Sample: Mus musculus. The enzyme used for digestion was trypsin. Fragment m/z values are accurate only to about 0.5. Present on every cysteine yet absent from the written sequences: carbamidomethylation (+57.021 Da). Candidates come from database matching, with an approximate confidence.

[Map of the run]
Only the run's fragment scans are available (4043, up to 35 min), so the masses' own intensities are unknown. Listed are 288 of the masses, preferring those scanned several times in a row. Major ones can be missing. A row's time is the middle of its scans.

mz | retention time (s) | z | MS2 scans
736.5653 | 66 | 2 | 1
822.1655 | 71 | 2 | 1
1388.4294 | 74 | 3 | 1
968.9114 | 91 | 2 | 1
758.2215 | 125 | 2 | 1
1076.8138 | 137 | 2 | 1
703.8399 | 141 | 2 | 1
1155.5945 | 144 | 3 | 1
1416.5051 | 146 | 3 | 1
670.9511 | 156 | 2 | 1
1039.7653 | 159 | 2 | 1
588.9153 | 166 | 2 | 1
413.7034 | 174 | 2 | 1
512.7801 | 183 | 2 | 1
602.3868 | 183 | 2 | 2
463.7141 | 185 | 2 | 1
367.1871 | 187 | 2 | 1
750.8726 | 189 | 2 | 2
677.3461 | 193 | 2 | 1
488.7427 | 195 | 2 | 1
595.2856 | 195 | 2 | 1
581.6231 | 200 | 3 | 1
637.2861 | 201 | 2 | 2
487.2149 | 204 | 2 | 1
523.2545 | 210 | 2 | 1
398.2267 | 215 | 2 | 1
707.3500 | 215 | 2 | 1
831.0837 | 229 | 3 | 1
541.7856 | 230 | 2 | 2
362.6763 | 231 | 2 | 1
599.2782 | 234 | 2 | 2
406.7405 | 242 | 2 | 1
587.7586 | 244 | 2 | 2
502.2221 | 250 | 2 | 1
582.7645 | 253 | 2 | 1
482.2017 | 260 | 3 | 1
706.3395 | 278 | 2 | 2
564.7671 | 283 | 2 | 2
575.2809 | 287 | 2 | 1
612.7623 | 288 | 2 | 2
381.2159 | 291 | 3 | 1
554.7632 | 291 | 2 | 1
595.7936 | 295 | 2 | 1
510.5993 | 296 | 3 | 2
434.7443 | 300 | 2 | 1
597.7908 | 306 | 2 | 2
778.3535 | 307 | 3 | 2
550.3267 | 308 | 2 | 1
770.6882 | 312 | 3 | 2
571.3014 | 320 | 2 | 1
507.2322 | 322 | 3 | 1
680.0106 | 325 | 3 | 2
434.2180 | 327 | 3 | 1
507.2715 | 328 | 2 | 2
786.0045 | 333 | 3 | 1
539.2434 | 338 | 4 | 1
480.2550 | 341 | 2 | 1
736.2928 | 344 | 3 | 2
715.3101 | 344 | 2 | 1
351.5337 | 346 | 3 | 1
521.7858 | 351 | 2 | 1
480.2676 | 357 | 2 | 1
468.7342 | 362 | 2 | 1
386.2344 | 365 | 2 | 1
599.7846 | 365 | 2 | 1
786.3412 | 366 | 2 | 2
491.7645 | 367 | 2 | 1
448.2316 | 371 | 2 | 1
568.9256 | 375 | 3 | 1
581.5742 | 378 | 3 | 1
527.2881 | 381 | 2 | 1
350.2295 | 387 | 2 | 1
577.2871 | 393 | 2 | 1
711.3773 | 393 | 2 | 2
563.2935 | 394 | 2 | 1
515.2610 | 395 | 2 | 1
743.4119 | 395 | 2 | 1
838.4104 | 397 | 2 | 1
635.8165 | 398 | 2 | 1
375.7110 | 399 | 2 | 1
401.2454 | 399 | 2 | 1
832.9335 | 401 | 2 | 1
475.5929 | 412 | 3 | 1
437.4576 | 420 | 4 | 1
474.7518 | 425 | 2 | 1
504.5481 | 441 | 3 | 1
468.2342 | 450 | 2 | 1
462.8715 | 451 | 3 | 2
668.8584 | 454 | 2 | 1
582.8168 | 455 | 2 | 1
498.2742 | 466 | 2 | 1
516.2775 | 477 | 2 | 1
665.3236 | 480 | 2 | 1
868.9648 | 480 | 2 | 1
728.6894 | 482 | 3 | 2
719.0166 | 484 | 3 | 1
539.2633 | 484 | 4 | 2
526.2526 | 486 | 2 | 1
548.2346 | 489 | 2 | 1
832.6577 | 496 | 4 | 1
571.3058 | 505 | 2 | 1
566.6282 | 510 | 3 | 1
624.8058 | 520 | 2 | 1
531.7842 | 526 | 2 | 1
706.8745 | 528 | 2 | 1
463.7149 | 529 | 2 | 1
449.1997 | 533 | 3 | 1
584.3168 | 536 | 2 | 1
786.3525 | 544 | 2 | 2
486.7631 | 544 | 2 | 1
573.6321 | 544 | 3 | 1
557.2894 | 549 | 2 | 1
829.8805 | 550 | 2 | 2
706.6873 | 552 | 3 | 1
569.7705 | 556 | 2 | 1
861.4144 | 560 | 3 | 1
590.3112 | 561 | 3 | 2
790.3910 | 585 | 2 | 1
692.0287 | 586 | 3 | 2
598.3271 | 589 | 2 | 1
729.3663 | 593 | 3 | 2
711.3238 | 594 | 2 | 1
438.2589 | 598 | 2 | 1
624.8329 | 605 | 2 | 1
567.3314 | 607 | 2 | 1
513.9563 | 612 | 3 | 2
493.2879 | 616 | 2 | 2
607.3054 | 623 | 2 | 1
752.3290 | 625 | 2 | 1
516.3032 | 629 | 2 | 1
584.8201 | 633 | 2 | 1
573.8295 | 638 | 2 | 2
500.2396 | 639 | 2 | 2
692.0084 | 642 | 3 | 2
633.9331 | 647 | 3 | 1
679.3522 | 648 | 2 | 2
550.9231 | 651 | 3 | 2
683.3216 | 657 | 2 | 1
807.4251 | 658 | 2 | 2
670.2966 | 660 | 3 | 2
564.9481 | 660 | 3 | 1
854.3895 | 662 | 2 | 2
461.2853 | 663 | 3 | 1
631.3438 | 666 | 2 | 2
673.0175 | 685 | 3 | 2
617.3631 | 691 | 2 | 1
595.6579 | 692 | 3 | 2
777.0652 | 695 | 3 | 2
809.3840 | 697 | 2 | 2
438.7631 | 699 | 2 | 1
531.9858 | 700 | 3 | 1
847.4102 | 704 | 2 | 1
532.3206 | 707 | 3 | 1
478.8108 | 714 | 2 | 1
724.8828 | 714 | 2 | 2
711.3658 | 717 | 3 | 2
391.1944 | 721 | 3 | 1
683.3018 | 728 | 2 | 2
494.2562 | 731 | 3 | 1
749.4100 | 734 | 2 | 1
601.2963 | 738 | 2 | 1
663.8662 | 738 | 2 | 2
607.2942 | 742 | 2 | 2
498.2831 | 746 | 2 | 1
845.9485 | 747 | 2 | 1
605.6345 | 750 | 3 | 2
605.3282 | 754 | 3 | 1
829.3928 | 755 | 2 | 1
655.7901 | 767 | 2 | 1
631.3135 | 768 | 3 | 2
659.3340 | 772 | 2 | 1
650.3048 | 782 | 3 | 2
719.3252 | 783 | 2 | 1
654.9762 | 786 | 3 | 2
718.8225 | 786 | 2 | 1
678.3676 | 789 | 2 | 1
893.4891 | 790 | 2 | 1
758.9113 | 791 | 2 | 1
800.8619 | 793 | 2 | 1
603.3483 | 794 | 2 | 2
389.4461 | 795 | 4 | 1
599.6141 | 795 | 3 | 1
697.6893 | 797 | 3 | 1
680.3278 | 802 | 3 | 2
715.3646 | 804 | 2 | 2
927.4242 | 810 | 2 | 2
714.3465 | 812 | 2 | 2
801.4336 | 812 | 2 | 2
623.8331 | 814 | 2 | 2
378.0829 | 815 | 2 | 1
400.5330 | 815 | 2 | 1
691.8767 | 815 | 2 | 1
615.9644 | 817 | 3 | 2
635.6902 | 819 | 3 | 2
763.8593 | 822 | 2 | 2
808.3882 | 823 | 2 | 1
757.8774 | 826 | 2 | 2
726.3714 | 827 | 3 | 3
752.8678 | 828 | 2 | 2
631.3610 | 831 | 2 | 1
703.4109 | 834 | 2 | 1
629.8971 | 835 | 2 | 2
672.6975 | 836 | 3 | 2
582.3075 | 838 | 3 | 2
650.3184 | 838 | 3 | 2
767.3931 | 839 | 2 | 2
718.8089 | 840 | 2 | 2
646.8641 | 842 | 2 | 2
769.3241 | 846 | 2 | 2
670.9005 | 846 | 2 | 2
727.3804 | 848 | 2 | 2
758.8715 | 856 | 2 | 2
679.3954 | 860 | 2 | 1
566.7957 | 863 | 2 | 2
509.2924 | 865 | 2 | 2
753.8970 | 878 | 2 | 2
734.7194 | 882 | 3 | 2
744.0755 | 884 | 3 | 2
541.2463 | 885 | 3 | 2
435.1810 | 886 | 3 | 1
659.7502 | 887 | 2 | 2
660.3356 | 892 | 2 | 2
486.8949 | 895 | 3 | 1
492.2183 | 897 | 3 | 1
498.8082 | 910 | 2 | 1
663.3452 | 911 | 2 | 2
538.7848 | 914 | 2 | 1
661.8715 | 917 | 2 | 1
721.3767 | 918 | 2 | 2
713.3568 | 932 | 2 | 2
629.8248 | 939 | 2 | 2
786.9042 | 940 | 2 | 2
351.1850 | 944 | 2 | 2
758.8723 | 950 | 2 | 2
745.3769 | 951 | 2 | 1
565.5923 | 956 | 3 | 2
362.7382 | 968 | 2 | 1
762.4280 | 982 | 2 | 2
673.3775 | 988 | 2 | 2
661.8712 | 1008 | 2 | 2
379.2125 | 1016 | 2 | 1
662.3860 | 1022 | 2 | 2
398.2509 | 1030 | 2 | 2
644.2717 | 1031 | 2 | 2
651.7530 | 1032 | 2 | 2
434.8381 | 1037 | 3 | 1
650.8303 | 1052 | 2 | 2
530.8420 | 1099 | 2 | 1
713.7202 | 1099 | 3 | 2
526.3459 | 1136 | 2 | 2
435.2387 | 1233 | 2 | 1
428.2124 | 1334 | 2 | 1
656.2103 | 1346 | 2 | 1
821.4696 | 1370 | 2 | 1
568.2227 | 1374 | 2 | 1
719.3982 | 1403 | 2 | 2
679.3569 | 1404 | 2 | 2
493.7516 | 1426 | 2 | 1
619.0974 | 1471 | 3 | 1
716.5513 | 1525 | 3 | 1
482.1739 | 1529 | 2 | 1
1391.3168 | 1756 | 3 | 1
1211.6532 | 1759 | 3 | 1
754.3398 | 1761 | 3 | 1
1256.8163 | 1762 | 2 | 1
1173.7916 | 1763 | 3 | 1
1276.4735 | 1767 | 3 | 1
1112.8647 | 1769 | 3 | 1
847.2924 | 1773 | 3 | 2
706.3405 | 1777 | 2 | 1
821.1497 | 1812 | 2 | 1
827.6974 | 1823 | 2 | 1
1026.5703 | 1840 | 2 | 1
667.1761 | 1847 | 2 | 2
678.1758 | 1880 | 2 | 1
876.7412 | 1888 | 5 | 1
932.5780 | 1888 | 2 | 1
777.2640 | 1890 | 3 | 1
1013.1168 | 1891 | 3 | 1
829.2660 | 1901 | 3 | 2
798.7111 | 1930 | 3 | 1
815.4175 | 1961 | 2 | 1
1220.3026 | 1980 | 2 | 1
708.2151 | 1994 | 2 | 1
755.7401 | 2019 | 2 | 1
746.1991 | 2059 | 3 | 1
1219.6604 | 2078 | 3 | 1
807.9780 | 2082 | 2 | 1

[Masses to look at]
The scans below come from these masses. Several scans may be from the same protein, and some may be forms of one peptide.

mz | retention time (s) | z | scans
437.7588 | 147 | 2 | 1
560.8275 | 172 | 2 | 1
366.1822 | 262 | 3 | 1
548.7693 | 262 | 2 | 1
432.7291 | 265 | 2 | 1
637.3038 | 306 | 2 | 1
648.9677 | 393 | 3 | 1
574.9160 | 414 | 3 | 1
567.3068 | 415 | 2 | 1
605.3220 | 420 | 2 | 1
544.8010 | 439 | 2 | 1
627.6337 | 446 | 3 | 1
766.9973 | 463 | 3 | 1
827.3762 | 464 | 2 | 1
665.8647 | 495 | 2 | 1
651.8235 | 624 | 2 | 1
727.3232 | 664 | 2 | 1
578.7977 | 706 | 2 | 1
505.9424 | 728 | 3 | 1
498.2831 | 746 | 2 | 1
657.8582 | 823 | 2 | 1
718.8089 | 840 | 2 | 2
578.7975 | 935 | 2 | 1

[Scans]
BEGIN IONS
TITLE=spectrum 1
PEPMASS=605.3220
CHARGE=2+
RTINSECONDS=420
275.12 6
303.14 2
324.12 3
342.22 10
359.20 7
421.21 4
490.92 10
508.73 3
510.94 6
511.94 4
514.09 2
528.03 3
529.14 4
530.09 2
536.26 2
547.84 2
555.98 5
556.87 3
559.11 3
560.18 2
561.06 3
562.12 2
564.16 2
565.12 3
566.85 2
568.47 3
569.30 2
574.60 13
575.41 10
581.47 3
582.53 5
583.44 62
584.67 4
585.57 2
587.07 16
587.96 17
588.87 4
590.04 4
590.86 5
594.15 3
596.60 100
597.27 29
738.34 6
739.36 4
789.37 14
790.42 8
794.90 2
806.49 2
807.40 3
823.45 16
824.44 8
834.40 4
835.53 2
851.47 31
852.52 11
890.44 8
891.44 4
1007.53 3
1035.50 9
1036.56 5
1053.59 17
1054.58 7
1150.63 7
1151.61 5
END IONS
Explained peaks:
y3+ +PSR 359.20
y7+ 789.37
y8+ +T 890.44
y9+ +Y 1053.59
b3+ +RYT 421.21
b6+ +PYG 738.34
b7+ +I 851.47
b9+ +PS 1035.50
y3-NH3+ 342.22
b2-NH3+ 303.14
b7-NH3+ 834.40
a7+ 823.45
a9+ 1007.53
precursor-H2O++ 596.60
precursor-NH3++ 597.27
b6+ iso1 739.36
y7+ iso1 790.42
b7-NH3+ iso1 835.53
b7+ iso1 852.52
y8+ iso1 891.44
y9+ iso1 1054.58
Best candidate: RYTPYGIPSR (prob. 99%)
From: Tip-associated protein (Nxf3, Q4ZGD9)

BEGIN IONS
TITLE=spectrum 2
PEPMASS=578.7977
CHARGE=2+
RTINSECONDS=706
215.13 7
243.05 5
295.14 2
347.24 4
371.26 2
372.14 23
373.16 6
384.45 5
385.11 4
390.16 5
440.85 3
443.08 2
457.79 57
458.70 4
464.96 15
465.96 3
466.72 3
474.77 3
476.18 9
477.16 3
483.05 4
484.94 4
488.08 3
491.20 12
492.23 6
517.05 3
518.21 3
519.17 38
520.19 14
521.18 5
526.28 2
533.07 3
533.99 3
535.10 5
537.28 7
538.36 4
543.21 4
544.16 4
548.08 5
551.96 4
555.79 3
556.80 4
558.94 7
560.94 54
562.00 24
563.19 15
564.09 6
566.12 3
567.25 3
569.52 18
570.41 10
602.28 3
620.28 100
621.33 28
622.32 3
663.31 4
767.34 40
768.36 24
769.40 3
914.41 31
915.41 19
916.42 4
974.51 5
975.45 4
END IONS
Explained peaks:
y3+ +SIK 347.24
y4+ +E 476.18
y6+ +GS 620.28
y7+ +F 767.34
y8+ +F 914.41
y8++ 457.79
b2+ +EI 243.05
b3+ +F 390.16
b4+ +F 537.28
y6-H2O+ 602.28
b3-H2O+ 372.14
b4-H2O+ 519.17
b6-H2O+ 663.31
a2+ 215.13
precursor-H2O++ 569.52
y4+ iso1 477.16
b4-H2O+ iso1 520.19
y6+ iso1 621.33
y7+ iso1 768.36
y8+ iso1 915.41
Best candidate: EIFFGSESIK (prob. 99%)
From: Tip-associated protein (Nxf3, Q4ZGD9)

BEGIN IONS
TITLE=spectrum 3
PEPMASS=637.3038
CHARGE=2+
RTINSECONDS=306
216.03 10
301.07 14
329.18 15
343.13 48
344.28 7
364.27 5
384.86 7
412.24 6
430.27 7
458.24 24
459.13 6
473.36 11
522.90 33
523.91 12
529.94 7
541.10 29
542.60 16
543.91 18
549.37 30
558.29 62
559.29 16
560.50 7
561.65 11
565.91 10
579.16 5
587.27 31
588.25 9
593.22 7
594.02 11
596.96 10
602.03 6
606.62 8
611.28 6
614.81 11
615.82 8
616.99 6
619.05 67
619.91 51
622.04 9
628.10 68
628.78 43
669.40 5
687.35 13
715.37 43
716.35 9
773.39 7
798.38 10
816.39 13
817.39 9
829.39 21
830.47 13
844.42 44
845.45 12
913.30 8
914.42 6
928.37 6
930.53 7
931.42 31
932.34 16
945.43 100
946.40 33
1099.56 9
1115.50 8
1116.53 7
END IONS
Explained peaks:
y3+ +PAR 343.13
y4+ +D 458.24
y5+ +E 587.27
y6+ +Q 715.37
y7+ +E 844.42
y8+ +T 945.43
y8++ 473.36
y9++ +L 529.94
y10+ +G 1115.50
y10++ 558.29
y11++ +A 594.02
b3+ +SAG 216.03
b4+ +L 329.18
b5+ +T 430.27
b6+ +E 559.29
b7+ +Q 687.35
b8+ +E 816.39
b9+ +D 931.42
b11+ +PA 1099.56
y8-NH3+ 928.37
y10-H2O++ 549.37
b5-H2O+ 412.24
b7-H2O+ 669.40
b8-H2O+ 798.38
precursor-H2O++ 628.10
y4+ iso1 459.13
y5+ iso1 588.25
y6+ iso1 716.35
b8+ iso1 817.39
y7+ iso1 845.45
b9+ iso1 932.34
y8+ iso1 946.40
y10+ iso1 1116.53
Best candidate: SAGLTEQEDPAR (prob. 99%)
From: Predicted gene 4779 (Gm4779, A0A1B0GR91)

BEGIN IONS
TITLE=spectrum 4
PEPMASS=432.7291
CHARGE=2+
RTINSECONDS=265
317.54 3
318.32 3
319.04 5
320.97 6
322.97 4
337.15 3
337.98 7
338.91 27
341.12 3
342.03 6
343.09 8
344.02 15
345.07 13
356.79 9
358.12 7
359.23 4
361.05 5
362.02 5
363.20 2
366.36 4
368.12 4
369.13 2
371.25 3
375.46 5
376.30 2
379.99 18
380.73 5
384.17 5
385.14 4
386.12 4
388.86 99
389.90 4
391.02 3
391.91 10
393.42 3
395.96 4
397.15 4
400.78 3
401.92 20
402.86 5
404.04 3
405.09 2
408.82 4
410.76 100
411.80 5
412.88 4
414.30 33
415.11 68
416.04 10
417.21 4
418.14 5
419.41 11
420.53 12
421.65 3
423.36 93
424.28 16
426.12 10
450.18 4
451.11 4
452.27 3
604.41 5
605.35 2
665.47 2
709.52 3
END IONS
Explained peaks:
b3-H2O+ 371.25
precursor-H2O++ 423.36
Best candidate: KMEESLK (prob. 40%)
From: Conserved oligomeric Golgi complex subunit 2 (Cog2, Q921L5), if the peptide is right

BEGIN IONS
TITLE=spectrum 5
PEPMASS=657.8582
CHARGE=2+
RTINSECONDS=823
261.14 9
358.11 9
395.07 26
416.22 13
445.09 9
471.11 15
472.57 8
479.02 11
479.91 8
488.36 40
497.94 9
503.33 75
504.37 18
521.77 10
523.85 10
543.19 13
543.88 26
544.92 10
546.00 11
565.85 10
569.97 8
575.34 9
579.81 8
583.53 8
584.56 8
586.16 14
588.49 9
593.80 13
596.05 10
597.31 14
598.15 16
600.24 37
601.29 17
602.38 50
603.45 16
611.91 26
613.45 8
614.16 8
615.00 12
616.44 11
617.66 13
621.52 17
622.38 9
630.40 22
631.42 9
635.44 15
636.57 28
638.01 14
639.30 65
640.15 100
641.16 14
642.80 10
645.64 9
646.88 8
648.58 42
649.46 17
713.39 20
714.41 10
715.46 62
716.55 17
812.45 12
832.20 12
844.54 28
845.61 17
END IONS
Explained peaks:
y3+ +IKR 416.22
y4+ +S 503.33
y5+ +V 602.38
y6+ +L 715.46
y7+ +E 844.54
y8++ +M 488.36
b4+ 471.11
b5+ +E 600.24
b6+ +L 713.39
b7+ +V 812.45
precursor-H2O++ 648.58
y4+ iso1 504.37
b5+ iso1 601.29
y5+ iso1 603.45
b6+ iso1 714.41
y6+ iso1 716.55
y7+ iso1 845.61
Best candidate: [Gln->pyro-Glu]-QLDMELVSIKR (prob. 99%)
From: REST corepressor 1 (Rcor1, Q8CFE3)

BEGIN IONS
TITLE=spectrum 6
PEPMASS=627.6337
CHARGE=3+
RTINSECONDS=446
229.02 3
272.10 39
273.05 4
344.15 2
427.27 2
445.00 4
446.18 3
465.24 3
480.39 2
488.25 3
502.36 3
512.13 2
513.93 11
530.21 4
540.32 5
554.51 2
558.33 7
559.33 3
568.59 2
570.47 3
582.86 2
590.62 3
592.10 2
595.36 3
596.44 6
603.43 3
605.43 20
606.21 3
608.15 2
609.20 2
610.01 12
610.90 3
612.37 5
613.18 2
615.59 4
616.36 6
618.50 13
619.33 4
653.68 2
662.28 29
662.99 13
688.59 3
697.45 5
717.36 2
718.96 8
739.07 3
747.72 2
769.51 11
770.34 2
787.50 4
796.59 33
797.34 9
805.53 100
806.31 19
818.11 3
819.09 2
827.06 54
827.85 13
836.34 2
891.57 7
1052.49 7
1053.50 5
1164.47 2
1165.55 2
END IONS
Explained peaks:
y2+ +PR 272.10
y4+ +TD 488.25
y5+ +Q 616.36
y6+ +T 717.36
y11++ 662.28
y12++ +I 718.96
y13++ +T 769.51
y14++ +D 827.06
y15++ +E 891.57
b2+ +VE 229.02
b3+ +D 344.15
b5+ +TI 558.33
b10+ 1164.47
b10++ 582.86
b12++ +TQ 697.45
b14++ +TD 805.53
y10-H2O++ 610.01
b5-H2O+ 540.32
b14-H2O++ 796.59
b5+ iso1 559.33
Best candidate: VEDTISEDKFTQTDPR (prob. 99%)
From: Tip-associated protein (Nxf3, Q4ZGD9)

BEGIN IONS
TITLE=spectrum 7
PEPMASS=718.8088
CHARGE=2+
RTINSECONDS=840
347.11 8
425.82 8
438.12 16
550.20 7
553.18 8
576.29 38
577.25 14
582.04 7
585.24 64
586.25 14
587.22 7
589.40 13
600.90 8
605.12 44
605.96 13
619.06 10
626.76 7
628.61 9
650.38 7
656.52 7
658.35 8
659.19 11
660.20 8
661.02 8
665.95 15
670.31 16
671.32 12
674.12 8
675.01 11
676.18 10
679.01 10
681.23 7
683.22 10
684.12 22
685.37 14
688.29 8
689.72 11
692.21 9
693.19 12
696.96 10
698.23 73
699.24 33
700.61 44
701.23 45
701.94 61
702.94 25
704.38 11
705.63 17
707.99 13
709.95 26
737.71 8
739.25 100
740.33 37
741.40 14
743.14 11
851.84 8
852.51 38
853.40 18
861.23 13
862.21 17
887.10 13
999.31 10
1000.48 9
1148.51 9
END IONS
Explained peaks:
y3+ +GDR 347.11
y5+ +DN 576.29
y6+ +Y 739.25
y7+ +I 852.51
y8+ +F 999.31
y9++ +Y 582.04
b3+ +[Gln->pyro-Glu]-QYY 438.12
b4+ +F 585.24
b5+ +I 698.23
b6+ +Y 861.23
b5-NH3+ 681.23
precursor-H2O++ 709.95
y5+ iso1 577.25
b4+ iso1 586.25
b5+ iso1 699.24
y6+ iso1 740.33
y7+ iso1 853.40
Best candidate: [Gln->pyro-Glu]-QYYFIYDNGDR (prob. 99%)
From: Tip-associated protein (Nxf3, Q4ZGD9)

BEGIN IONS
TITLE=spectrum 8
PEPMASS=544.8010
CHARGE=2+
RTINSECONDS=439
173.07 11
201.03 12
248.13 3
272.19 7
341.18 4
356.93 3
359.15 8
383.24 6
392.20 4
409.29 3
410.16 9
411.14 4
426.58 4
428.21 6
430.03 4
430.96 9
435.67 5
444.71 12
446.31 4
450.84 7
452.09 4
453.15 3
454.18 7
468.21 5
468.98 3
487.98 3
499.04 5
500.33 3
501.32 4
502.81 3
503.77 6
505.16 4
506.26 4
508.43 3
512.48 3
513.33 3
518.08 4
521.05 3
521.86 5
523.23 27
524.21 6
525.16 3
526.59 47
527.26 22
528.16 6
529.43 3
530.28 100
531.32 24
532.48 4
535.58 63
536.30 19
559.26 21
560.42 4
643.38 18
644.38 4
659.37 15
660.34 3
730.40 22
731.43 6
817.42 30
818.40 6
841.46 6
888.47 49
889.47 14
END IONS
Explained peaks:
y3+ +VLK 359.15
y7+ 888.47
y7++ 444.71
b2+ +TV 201.03
b6+ 730.40
y3-H2O+ 341.18
a2+ 173.07
precursor-H2O++ 535.58
b6+ iso1 731.43
y7+ iso1 889.47
Best candidate: TVDEREVLK (prob. 50%)
From: Cyclic nucleotide-gated channel alpha-2 (Cnga2, Q62398), if the peptide is right

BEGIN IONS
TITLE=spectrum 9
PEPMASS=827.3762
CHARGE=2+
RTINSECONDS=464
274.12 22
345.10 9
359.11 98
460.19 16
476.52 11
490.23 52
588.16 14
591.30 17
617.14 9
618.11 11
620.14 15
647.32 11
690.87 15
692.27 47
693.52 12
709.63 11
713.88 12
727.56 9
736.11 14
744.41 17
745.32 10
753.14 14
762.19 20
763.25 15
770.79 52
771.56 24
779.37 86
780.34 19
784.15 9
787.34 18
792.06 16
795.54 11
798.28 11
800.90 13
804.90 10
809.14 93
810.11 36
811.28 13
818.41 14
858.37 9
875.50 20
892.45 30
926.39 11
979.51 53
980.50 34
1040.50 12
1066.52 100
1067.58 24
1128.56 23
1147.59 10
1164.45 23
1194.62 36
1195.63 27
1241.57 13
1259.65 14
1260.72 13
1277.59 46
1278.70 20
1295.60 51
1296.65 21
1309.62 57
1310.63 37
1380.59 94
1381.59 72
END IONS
Explained peaks:
y3+ +PDK 359.11
y4+ +M 490.23
y5+ +T 591.30
y6+ +T 692.27
y7+ +S 779.37
y8+ +L 892.45
y9+ +S 979.51
y10+ +S 1066.52
y11+ +Q 1194.62
y12+ +D 1309.62
y13+ +A 1380.59
y13++ 690.87
y14++ +C 770.79
b2+ +IC 274.12
b3+ +A 345.10
b4+ +D 460.19
b5+ +Q 588.16
b11+ 1164.45
b12+ +M 1295.60
b8-NH3+ 858.37
b11-NH3+ 1147.59
b12-H2O+ 1277.59
a6+ 647.32
b8+ or y8-NH3+ 875.50
precursor-H2O++ 818.41
y7+ iso1 780.34
y9+ iso1 980.50
y10+ iso1 1067.58
y11+ iso1 1195.63
b12-H2O+ iso1 1278.70
b12+ iso1 1296.65
y12+ iso1 1310.63
y13+ iso1 1381.59
Best candidate: ICADQSSLSTTMPDK (prob. 99%)
From: Tip-associated protein (Nxf3, Q4ZGD9)

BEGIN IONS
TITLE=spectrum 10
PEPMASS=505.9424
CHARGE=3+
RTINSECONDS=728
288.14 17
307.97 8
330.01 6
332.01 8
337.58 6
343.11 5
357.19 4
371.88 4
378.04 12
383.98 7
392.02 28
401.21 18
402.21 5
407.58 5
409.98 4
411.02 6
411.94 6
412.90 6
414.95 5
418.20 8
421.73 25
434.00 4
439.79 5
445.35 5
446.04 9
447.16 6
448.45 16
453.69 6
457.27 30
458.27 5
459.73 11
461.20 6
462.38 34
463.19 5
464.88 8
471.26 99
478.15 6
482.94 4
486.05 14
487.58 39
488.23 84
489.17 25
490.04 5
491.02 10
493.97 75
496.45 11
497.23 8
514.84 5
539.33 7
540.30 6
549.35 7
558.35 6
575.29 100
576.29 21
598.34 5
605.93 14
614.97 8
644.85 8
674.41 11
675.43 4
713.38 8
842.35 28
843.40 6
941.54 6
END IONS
Explained peaks:
y2+ +LR 288.14
y3+ +L 401.21
y4+ +S 488.23
y5+ +S 575.29
y6+ +V 674.41
y8++ +DE 459.73
y11++ +RDV 644.85
b5+ 598.34
b6+ +D 713.38
b6++ 357.19
b7+ +E 842.35
b7++ 421.73
b8+ +V 941.54
b8++ 471.26
b9++ +S 514.84
b8-H2O++ 462.38
b11-H2O++ 605.93
y4+ iso1 489.17
y5+ iso1 576.29
y6+ iso1 675.43
b7+ iso1 843.40
Best candidate: NLRDVDEVSSLLR (prob. 99%)
From: T-complex protein 1 subunit theta (Cct8, P42932)

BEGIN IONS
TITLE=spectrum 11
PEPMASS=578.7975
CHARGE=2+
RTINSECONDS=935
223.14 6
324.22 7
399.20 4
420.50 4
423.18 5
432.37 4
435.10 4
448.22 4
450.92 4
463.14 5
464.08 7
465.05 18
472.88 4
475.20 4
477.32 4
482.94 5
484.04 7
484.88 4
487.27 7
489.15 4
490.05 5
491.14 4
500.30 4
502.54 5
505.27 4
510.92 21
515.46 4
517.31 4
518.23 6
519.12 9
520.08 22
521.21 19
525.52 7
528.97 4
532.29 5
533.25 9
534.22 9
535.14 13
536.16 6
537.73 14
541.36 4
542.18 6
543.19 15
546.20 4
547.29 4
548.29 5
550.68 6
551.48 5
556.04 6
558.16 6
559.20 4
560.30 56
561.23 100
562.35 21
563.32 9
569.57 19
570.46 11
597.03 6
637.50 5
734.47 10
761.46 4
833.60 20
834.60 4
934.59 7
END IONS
Explained peaks:
y2+ +GF 223.14
y3+ +T 324.22
y6+ +TLV 637.50
b7+ 734.47
b8+ +V 833.60
b9+ +T 934.59
b8+ iso1 834.60
Best candidate: ALYGDTLVTGF (prob. 98%)
From: Methylcrotonoyl-CoA carboxylase beta chain, mitochondrial (Mccc2, Q3ULD5)

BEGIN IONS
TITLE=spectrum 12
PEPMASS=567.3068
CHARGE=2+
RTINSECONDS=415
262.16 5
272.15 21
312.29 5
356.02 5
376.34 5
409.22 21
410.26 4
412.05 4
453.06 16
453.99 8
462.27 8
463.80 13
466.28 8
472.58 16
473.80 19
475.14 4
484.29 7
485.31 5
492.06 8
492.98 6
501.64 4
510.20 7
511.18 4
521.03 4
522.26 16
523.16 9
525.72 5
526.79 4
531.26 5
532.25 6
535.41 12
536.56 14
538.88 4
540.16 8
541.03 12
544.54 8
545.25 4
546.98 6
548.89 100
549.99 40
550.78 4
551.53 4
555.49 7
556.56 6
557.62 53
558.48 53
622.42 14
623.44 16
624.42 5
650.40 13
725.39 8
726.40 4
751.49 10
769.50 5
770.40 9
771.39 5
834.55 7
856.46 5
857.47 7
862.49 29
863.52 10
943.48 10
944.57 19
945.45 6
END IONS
Explained peaks:
y2+ +PR 272.15
y3+ +H 409.22
y4+ +L 522.26
y5+ +Q 650.40
y6+ +T 751.49
y8++ +TA 462.27
b3+ +[Gln->pyro-Glu]-QVT 312.29
b5+ +AT 484.29
b7+ +QL 725.39
b8+ +H 862.49
b5-H2O+ 466.28
precursor-H2O++ 558.48
y3+ iso1 410.26
b7+ iso1 726.40
b8+ iso1 863.52
Best candidate: [Gln->pyro-Glu]-QVTATQLHPR (prob. 99%)
From: Predicted gene 4779 (Gm4779, A0A1B0GR91)

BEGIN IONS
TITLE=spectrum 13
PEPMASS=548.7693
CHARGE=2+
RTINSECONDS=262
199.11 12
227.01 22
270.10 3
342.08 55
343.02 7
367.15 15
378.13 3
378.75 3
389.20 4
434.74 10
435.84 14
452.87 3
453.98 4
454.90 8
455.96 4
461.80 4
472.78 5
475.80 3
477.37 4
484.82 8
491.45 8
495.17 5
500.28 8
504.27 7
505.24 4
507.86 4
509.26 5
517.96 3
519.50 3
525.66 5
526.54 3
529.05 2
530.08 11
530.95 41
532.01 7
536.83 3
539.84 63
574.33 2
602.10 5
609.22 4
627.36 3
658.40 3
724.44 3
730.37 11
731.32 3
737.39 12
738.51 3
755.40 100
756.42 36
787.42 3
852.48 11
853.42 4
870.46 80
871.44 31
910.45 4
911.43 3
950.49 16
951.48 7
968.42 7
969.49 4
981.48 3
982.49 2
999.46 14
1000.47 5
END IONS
Explained peaks:
y3+ +GYK 367.15
y5+ +YK 658.40
y6+ +P 755.40
y7+ +D 870.46
y7++ 435.84
y8+ +E 999.46
y8++ 500.28
b2+ +PE 227.01
b3+ +D 342.08
b6+ +PYK 730.37
b7+ +G 787.42
b8+ +Y 950.49
y6-H2O+ 737.39
y7-H2O+ 852.48
y8-H2O+ 981.48
y8-H2O++ 491.45
a2+ 199.11
precursor-H2O++ 539.84
b6+ iso1 731.32
y6-H2O+ iso1 738.51
y6+ iso1 756.42
y7+ iso1 871.44
b8+ iso1 951.48
y8+ iso1 1000.47
Best candidate: PEDPYKGYK (prob. 99%)
From: Acetyl-CoA carboxylase 1 (Acaca, Q5SWU9)

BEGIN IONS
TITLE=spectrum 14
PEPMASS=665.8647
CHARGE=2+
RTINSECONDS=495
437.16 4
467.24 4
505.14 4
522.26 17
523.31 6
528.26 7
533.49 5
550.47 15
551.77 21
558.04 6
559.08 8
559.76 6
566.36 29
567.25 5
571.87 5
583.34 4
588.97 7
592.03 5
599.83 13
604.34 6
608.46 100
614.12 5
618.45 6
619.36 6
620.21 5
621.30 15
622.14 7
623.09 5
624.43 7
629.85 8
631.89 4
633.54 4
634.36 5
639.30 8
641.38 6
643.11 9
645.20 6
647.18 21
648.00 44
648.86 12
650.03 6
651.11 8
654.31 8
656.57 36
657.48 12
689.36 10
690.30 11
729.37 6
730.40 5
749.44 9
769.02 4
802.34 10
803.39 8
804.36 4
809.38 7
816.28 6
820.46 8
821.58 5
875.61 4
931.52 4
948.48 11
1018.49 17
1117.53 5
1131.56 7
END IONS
Explained peaks:
y4+ 522.26
y5+ +V 621.30
y6+ +Q 749.44
y7+ +A 820.46
y8+ +Q 948.48
y11++ +PGL 608.46
b8+ 809.38
y5-NH3+ 604.34
y8-NH3+ 931.52
precursor-H2O++ 656.57
y4+ iso1 523.31
y5+ iso1 622.14
y7+ iso1 821.58
Best candidate: DPGLQAQVPLHR (prob. 99%)
From: Predicted gene 4779 (Gm4779, A0A1B0GR91)

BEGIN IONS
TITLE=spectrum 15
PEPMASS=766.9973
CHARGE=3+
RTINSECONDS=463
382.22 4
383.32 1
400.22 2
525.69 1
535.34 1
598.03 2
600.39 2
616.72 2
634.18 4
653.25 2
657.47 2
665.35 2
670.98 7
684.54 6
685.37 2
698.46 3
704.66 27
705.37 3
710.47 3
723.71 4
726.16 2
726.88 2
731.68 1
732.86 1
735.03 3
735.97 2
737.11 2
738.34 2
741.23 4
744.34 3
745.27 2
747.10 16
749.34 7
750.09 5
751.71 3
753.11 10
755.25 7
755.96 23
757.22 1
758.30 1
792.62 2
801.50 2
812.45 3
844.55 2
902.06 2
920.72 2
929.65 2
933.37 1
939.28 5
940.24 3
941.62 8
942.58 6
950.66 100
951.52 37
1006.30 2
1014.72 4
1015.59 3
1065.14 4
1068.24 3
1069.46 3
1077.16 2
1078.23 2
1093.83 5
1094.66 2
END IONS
Explained peaks:
y5+ 698.46
y6+ +N 812.45
y7+ +E 941.62
y8+ +Q 1069.46
y16++ 950.66
y17++ +Q 1014.72
y18++ +T 1065.14
y19++ +G 1093.83
b4+ 400.22
b15++ 801.50
b19++ 1077.16
b4-H2O+ 382.22
b4-H2O+ iso1 383.32
y7+ iso1 942.58
Best candidate: LGTQPDSASSTYQENYEQMK with a sodium ion in place of a proton (+21.982 Da) (unlocalised) (prob. 90%)
From: Methylcrotonoyl-CoA carboxylase beta chain, mitochondrial (Mccc2, Q3ULD5)

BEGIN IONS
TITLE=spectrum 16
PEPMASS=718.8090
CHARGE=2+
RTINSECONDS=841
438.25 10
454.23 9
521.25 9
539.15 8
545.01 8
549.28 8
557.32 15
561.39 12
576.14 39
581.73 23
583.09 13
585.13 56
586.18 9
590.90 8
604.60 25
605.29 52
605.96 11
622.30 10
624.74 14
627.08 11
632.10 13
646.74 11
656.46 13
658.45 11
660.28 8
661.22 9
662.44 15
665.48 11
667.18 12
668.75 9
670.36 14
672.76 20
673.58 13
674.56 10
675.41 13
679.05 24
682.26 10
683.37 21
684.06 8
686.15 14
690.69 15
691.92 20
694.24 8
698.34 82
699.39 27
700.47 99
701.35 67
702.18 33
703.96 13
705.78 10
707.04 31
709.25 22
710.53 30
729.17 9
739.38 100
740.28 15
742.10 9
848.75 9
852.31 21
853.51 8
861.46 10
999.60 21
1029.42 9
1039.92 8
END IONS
The same precursor as scan 7 and at about the same time. The peaks in common include that scan's b3+, b4+, b5+, b6+, y5+, y6+, y7+ and y8+.
Explained peaks:
y5+ 576.14
y6+ +Y 739.38
y7+ +I 852.31
y8+ +F 999.60
b3+ +[Gln->pyro-Glu]-QYY 438.25
b4+ +F 585.13
b5+ +I 698.34
b6+ +Y 861.46
a4+ 557.32
b4+ iso1 586.18
b5+ iso1 699.39
y6+ iso1 740.28
y7+ iso1 853.51
Best candidate: [Gln->pyro-Glu]-QYYFIYDNGDR (prob. 98%)
From: Tip-associated protein (Nxf3, Q4ZGD9)

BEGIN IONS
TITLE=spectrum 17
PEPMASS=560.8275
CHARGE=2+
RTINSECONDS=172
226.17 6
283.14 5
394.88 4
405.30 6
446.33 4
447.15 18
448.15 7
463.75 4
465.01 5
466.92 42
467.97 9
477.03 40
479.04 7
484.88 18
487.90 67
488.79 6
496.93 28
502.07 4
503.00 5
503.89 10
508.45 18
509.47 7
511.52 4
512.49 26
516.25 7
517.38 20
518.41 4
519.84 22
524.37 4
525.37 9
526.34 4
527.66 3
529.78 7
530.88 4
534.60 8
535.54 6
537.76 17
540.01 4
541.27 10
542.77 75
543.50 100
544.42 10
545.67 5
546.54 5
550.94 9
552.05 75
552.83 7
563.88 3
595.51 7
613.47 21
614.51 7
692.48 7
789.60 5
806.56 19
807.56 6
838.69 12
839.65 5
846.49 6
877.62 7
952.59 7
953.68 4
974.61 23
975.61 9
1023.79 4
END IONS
Explained peaks:
y5+ 516.25
y6+ +P 613.47
y8+ +PK 838.69
y10+ +GG 952.59
y10++ 477.03
y11+ +A 1023.79
y11++ 512.49
b3+ +PAG 226.17
b4+ +G 283.14
b6+ +PK 508.45
b9+ +PPS 789.60
b10+ +G 846.49
b11+ +K 974.61
b11++ 487.90
y6-H2O+ 595.51
y9-H2O+ 877.62
precursor-H2O++ 552.05
b6+ iso1 509.47
y6+ iso1 614.51
y8+ iso1 839.65
y10+ iso1 953.68
b11+ iso1 975.61
Best candidate: PAGGPKPPSGKK (prob. 99%)
From: T-complex protein 1 subunit theta (Cct8, P42932)

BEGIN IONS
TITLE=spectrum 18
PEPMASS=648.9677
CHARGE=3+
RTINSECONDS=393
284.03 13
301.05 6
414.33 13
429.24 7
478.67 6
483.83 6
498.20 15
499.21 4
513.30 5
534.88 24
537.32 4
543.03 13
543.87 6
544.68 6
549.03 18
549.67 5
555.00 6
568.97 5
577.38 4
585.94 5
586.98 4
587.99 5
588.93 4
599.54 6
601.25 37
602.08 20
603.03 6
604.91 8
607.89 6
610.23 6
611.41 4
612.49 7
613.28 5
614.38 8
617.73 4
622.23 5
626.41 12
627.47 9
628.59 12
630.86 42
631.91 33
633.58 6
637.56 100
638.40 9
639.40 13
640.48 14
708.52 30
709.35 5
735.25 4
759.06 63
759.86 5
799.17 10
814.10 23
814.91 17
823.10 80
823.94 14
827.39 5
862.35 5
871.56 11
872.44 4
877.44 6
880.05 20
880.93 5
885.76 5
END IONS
Explained peaks:
y4+ 498.20
y5+ +K 626.41
y8+ +GGS 827.39
y8++ 414.33
y11++ +NME 601.25
y13++ +DV 708.52
y14++ +T 759.06
y15++ +Q 823.10
y15+++ 549.03
y16++ +N 880.05
b2+ +WN 301.05
b3+ +Q 429.24
y15-H2O++ 814.10
b2-NH3+ 284.03
y4+ iso1 499.21
Best candidate: WNQTDVNMEGGSKPPER (prob. 99%)
From: Tip-associated protein (Nxf3, Q4ZGD9)

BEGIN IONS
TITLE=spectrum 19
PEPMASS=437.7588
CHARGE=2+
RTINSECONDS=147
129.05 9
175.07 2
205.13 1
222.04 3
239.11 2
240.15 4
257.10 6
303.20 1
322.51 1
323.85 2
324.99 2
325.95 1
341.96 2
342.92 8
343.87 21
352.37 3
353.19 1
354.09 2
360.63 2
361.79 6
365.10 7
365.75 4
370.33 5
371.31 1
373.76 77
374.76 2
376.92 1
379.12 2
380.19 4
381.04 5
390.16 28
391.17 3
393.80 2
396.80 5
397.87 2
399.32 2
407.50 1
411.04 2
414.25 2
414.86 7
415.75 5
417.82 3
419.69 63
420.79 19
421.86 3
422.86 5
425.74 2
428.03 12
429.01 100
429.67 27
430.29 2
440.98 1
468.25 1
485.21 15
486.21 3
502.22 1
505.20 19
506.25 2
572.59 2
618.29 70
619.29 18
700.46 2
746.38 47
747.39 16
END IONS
Explained peaks:
y3+ +SQR 390.16
y4+ +D 505.20
y5+ +I 618.29
y6+ +K 746.38
y6++ 373.76
b2+ +KK 257.10
b3+ +I 370.33
b4+ +D 485.21
b6+ +SQ 700.46
b2-NH3+ 240.15
b3-H2O+ 352.37
precursor-H2O++ 429.01
precursor-NH3++ 429.67
b3+ iso1 371.31
y3+ iso1 391.17
b4+ iso1 486.21
y4+ iso1 506.25
y5+ iso1 619.29
y6+ iso1 747.39
Best candidate: KKIDSQR (prob. 99%)
From: Acetyl-CoA carboxylase 1 (Acaca, Q5SWU9) (or a close relative)

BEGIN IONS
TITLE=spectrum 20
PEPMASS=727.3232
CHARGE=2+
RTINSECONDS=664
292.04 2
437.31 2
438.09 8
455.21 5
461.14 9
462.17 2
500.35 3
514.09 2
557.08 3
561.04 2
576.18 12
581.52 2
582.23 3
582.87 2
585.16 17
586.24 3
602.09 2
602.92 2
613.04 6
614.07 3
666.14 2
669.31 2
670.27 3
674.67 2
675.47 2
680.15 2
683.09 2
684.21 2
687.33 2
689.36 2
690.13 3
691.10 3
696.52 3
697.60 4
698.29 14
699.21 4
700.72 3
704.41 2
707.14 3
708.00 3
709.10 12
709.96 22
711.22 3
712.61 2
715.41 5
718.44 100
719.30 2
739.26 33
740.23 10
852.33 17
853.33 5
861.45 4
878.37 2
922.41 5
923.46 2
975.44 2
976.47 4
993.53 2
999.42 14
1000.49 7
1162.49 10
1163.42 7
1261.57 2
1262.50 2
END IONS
Against scan 16, this peptide measures about 17.03 Da heavier. Recurring here: that scan's y5+, y6+, y7+ and y8+. Moved by the same mass: scan 16's b3+ to 455.21, b5+ to 715.41, b6+ to 878.37.
Explained peaks:
y4+ 461.14
y5+ +D 576.18
y6+ +Y 739.26
y7+ +I 852.33
y8+ +F 999.42
y8++ 500.35
y9+ +Y 1162.49
b2+ +QY 292.04
b3+ +Y 455.21
b5+ +FI 715.41
b6+ +Y 878.37
b3-NH3+ 438.09
b4-NH3+ 585.16
b5-NH3+ 698.29
b6-NH3+ 861.45
b7-H2O+ 975.44
b7-NH3+ 976.47
b10-H2O+ 1261.57
precursor-H2O++ 718.44
y4+ iso1 462.17
b4-NH3+ iso1 586.24
b5-NH3+ iso1 699.21
y6+ iso1 740.23
y7+ iso1 853.33
y8+ iso1 1000.49
y9+ iso1 1163.42
Best candidate: QYYFIYDNGDR (prob. 99%)
From: Tip-associated protein (Nxf3, Q4ZGD9)

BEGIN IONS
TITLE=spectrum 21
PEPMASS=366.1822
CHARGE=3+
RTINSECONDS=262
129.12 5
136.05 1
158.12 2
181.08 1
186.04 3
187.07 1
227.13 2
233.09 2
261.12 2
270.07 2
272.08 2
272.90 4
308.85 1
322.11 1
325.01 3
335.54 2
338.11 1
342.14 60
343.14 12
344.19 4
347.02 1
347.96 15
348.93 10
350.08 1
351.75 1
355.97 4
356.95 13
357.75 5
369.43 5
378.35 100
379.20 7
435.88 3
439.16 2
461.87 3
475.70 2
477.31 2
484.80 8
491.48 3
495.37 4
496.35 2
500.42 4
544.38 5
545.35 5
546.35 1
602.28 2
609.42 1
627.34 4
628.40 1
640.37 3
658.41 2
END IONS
The same neutral mass as scan 13, at another charge and at about the same time. Shared peaks include that scan's b3+, y5+, y7++ and y8++.
Explained peaks:
y4+ 495.37
y5+ +Y 658.41
y6++ +P 378.35
y7++ +D 435.88
y8++ +E 500.42
b3+ +PED 342.14
b5+ +PY 602.28
y1-H2O+ 129.12
b6-H2O++ 356.95
Best candidate: PEDPYKGYK (prob. 99%)
From: Acetyl-CoA carboxylase 1 (Acaca, Q5SWU9)

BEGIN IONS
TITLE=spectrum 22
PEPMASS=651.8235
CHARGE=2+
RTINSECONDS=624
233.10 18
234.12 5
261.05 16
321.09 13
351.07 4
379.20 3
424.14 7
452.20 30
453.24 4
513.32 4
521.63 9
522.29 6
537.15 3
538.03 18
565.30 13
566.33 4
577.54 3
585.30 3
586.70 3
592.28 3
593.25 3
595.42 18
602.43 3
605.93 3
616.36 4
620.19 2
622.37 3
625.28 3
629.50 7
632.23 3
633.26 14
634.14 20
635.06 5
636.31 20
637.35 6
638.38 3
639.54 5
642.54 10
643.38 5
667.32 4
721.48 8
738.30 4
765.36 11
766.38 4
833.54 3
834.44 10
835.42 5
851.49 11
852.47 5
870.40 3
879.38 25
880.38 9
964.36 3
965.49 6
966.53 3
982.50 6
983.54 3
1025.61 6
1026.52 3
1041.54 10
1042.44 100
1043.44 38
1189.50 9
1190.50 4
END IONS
Explained peaks:
y2+ +SK 234.12
y3+ +S 321.09
y4+ +M 452.20
y5+ +I 565.30
y6+ +A 636.31
y7+ +Q[Deamidated] 765.36
y8+ +N 879.38
y9+ +Y 1042.44
y9++ 521.63
y10+ +F 1189.50
y10++ 595.42
b2+ +IF 261.05
b3+ +Y 424.14
b4+ +N 538.03
b5+ +Q[Deamidated] 667.32
b6+ +A 738.30
b7+ +I 851.49
b8+ +M 982.50
b7-NH3+ 834.44
b8-H2O+ 964.36
b8-NH3+ 965.49
a2+ 233.10
precursor-H2O++ 642.54
y4+ iso1 453.24
y5+ iso1 566.33
y6+ iso1 637.35
y7+ iso1 766.38
b7-NH3+ iso1 835.42
b7+ iso1 852.47
y8+ iso1 880.38
b8-NH3+ iso1 966.53
b8+ iso1 983.54
y9+ iso1 1043.44
y10+ iso1 1190.50
Best candidate: IFYNQ[Deamidated]AIMSSK (prob. 95%)
From: Methylcrotonoyl-CoA carboxylase beta chain, mitochondrial (Mccc2, Q3ULD5)

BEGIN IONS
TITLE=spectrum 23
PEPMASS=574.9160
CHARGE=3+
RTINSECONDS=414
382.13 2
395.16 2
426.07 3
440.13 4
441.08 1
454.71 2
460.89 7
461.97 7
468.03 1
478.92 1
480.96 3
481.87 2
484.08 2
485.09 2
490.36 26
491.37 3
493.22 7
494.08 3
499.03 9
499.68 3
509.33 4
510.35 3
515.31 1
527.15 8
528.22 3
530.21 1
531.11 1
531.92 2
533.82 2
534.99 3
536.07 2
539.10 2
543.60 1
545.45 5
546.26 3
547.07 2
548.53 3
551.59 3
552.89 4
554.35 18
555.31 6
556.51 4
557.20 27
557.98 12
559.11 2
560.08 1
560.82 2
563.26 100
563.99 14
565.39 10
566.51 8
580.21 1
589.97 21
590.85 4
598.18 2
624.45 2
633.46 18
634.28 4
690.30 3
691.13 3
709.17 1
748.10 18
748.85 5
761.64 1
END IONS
Explained peaks:
y8++ 490.36
y9++ +Q 554.35
y10++ +A 589.97
y11++ +S 633.46
y13++ +DN 748.10
y13+++ 499.03
b5-H2O+ 527.15
Best candidate: EVDNSAQGCMHAFTR (prob. 99%)
From: Tip-associated protein (Nxf3, Q4ZGD9)

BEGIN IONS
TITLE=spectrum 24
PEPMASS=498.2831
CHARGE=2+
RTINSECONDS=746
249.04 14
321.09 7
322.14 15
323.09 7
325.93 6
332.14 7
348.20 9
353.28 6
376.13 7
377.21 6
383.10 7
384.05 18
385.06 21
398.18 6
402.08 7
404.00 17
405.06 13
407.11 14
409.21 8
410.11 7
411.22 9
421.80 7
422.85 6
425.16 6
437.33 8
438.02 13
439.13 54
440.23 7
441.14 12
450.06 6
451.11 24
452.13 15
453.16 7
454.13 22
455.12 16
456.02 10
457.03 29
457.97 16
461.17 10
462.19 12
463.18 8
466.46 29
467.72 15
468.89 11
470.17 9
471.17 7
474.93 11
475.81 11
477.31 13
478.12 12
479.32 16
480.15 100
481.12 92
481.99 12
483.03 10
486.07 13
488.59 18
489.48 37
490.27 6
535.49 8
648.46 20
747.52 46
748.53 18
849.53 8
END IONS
Explained peaks:
y3+ +FLK 407.11
y4+ +Q 535.49
y5+ +L 648.46
y6+ +V 747.52
b2+ +TM[Oxidation] 249.04
b3+ +V 348.20
b4+ +L 461.17
b7+ +QFL 849.53
precursor-H2O++ 489.48
y6+ iso1 748.53
Best candidate: TM[Oxidation]VLQFLK (prob. 99%)
From: Tip-associated protein (Nxf3, Q4ZGD9)

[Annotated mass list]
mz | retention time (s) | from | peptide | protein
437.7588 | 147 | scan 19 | KKIDSQR | Acaca (or a close relative)
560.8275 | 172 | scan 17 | PAGGPKPPSGKK | Cct8
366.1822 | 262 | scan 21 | PEDPYKGYK | Acaca
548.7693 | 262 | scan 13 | PEDPYKGYK | Acaca
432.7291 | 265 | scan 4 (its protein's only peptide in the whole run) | KMEESLK (only a guess) | Cog2, if the peptide is right (rests on one peptide)
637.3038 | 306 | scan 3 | SAGLTEQEDPAR | Predicted gene 4779 (A0A1B0GR91)
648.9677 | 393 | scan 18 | WNQTDVNMEGGSKPPER | Nxf3
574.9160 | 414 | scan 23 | EVDNSAQGCMHAFTR | Nxf3
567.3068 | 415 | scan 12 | [Gln->pyro-Glu]-QVTATQLHPR | Predicted gene 4779 (A0A1B0GR91)
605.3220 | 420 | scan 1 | RYTPYGIPSR | Nxf3
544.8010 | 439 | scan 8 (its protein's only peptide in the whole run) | TVDEREVLK (only a guess) | Cnga2, if the peptide is right (rests on one peptide)
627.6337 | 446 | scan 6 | VEDTISEDKFTQTDPR | Nxf3
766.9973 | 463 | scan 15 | LGTQPDSASSTYQENYEQMK + a sodium ion in place of a proton (+21.982 Da) (site open) | Mccc2
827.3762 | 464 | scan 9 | ICADQSSLSTTMPDK | Nxf3
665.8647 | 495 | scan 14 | DPGLQAQVPLHR | Predicted gene 4779 (A0A1B0GR91)
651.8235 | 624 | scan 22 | IFYNQ[Deamidated]AIMSSK | Mccc2
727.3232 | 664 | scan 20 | QYYFIYDNGDR | Nxf3
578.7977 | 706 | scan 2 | EIFFGSESIK | Nxf3
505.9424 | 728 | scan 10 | NLRDVDEVSSLLR | Cct8
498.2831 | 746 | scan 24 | TM[Oxidation]VLQFLK | Nxf3
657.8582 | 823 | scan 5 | [Gln->pyro-Glu]-QLDMELVSIKR | Rcor1
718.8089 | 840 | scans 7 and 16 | [Gln->pyro-Glu]-QYYFIYDNGDR | Nxf3
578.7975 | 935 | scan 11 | ALYGDTLVTGF | Mccc2

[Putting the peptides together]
- Scans 1, 2, 6, 7, 9, 16, 18, 20, 23 and 24: 8 peptides of Tip-associated protein (Nxf3, Q4ZGD9). These scans cover residues 54-63, 72-88, 252-266, 307-335, 433-447 and 537-552 of its 553 residues.
- Scans 3, 12 and 14: 3 peptides of Predicted gene 4779 (Gm4779, A0A1B0GR91). These scans cover residues 152-161, 219-230 and 447-458 of its 561 residues.
- Scans 10 and 17: 2 peptides of T-complex protein 1 subunit theta (Cct8, P42932). These scans cover residues 153-165 and 529-540 of its 548 residues.
- Scans 11, 15 and 22: 3 peptides of Methylcrotonoyl-CoA carboxylase beta chain, mitochondrial (Mccc2, Q3ULD5). These scans cover residues 31-50, 194-204 and 349-359 of its 563 residues.
- Scans 13, 19 and 21: 2 peptides of Acetyl-CoA carboxylase 1 (Acaca, Q5SWU9). These scans cover residues 91-97 and 1740-1748 of its 2345 residues. 1 of the peptides could also come from a close relative.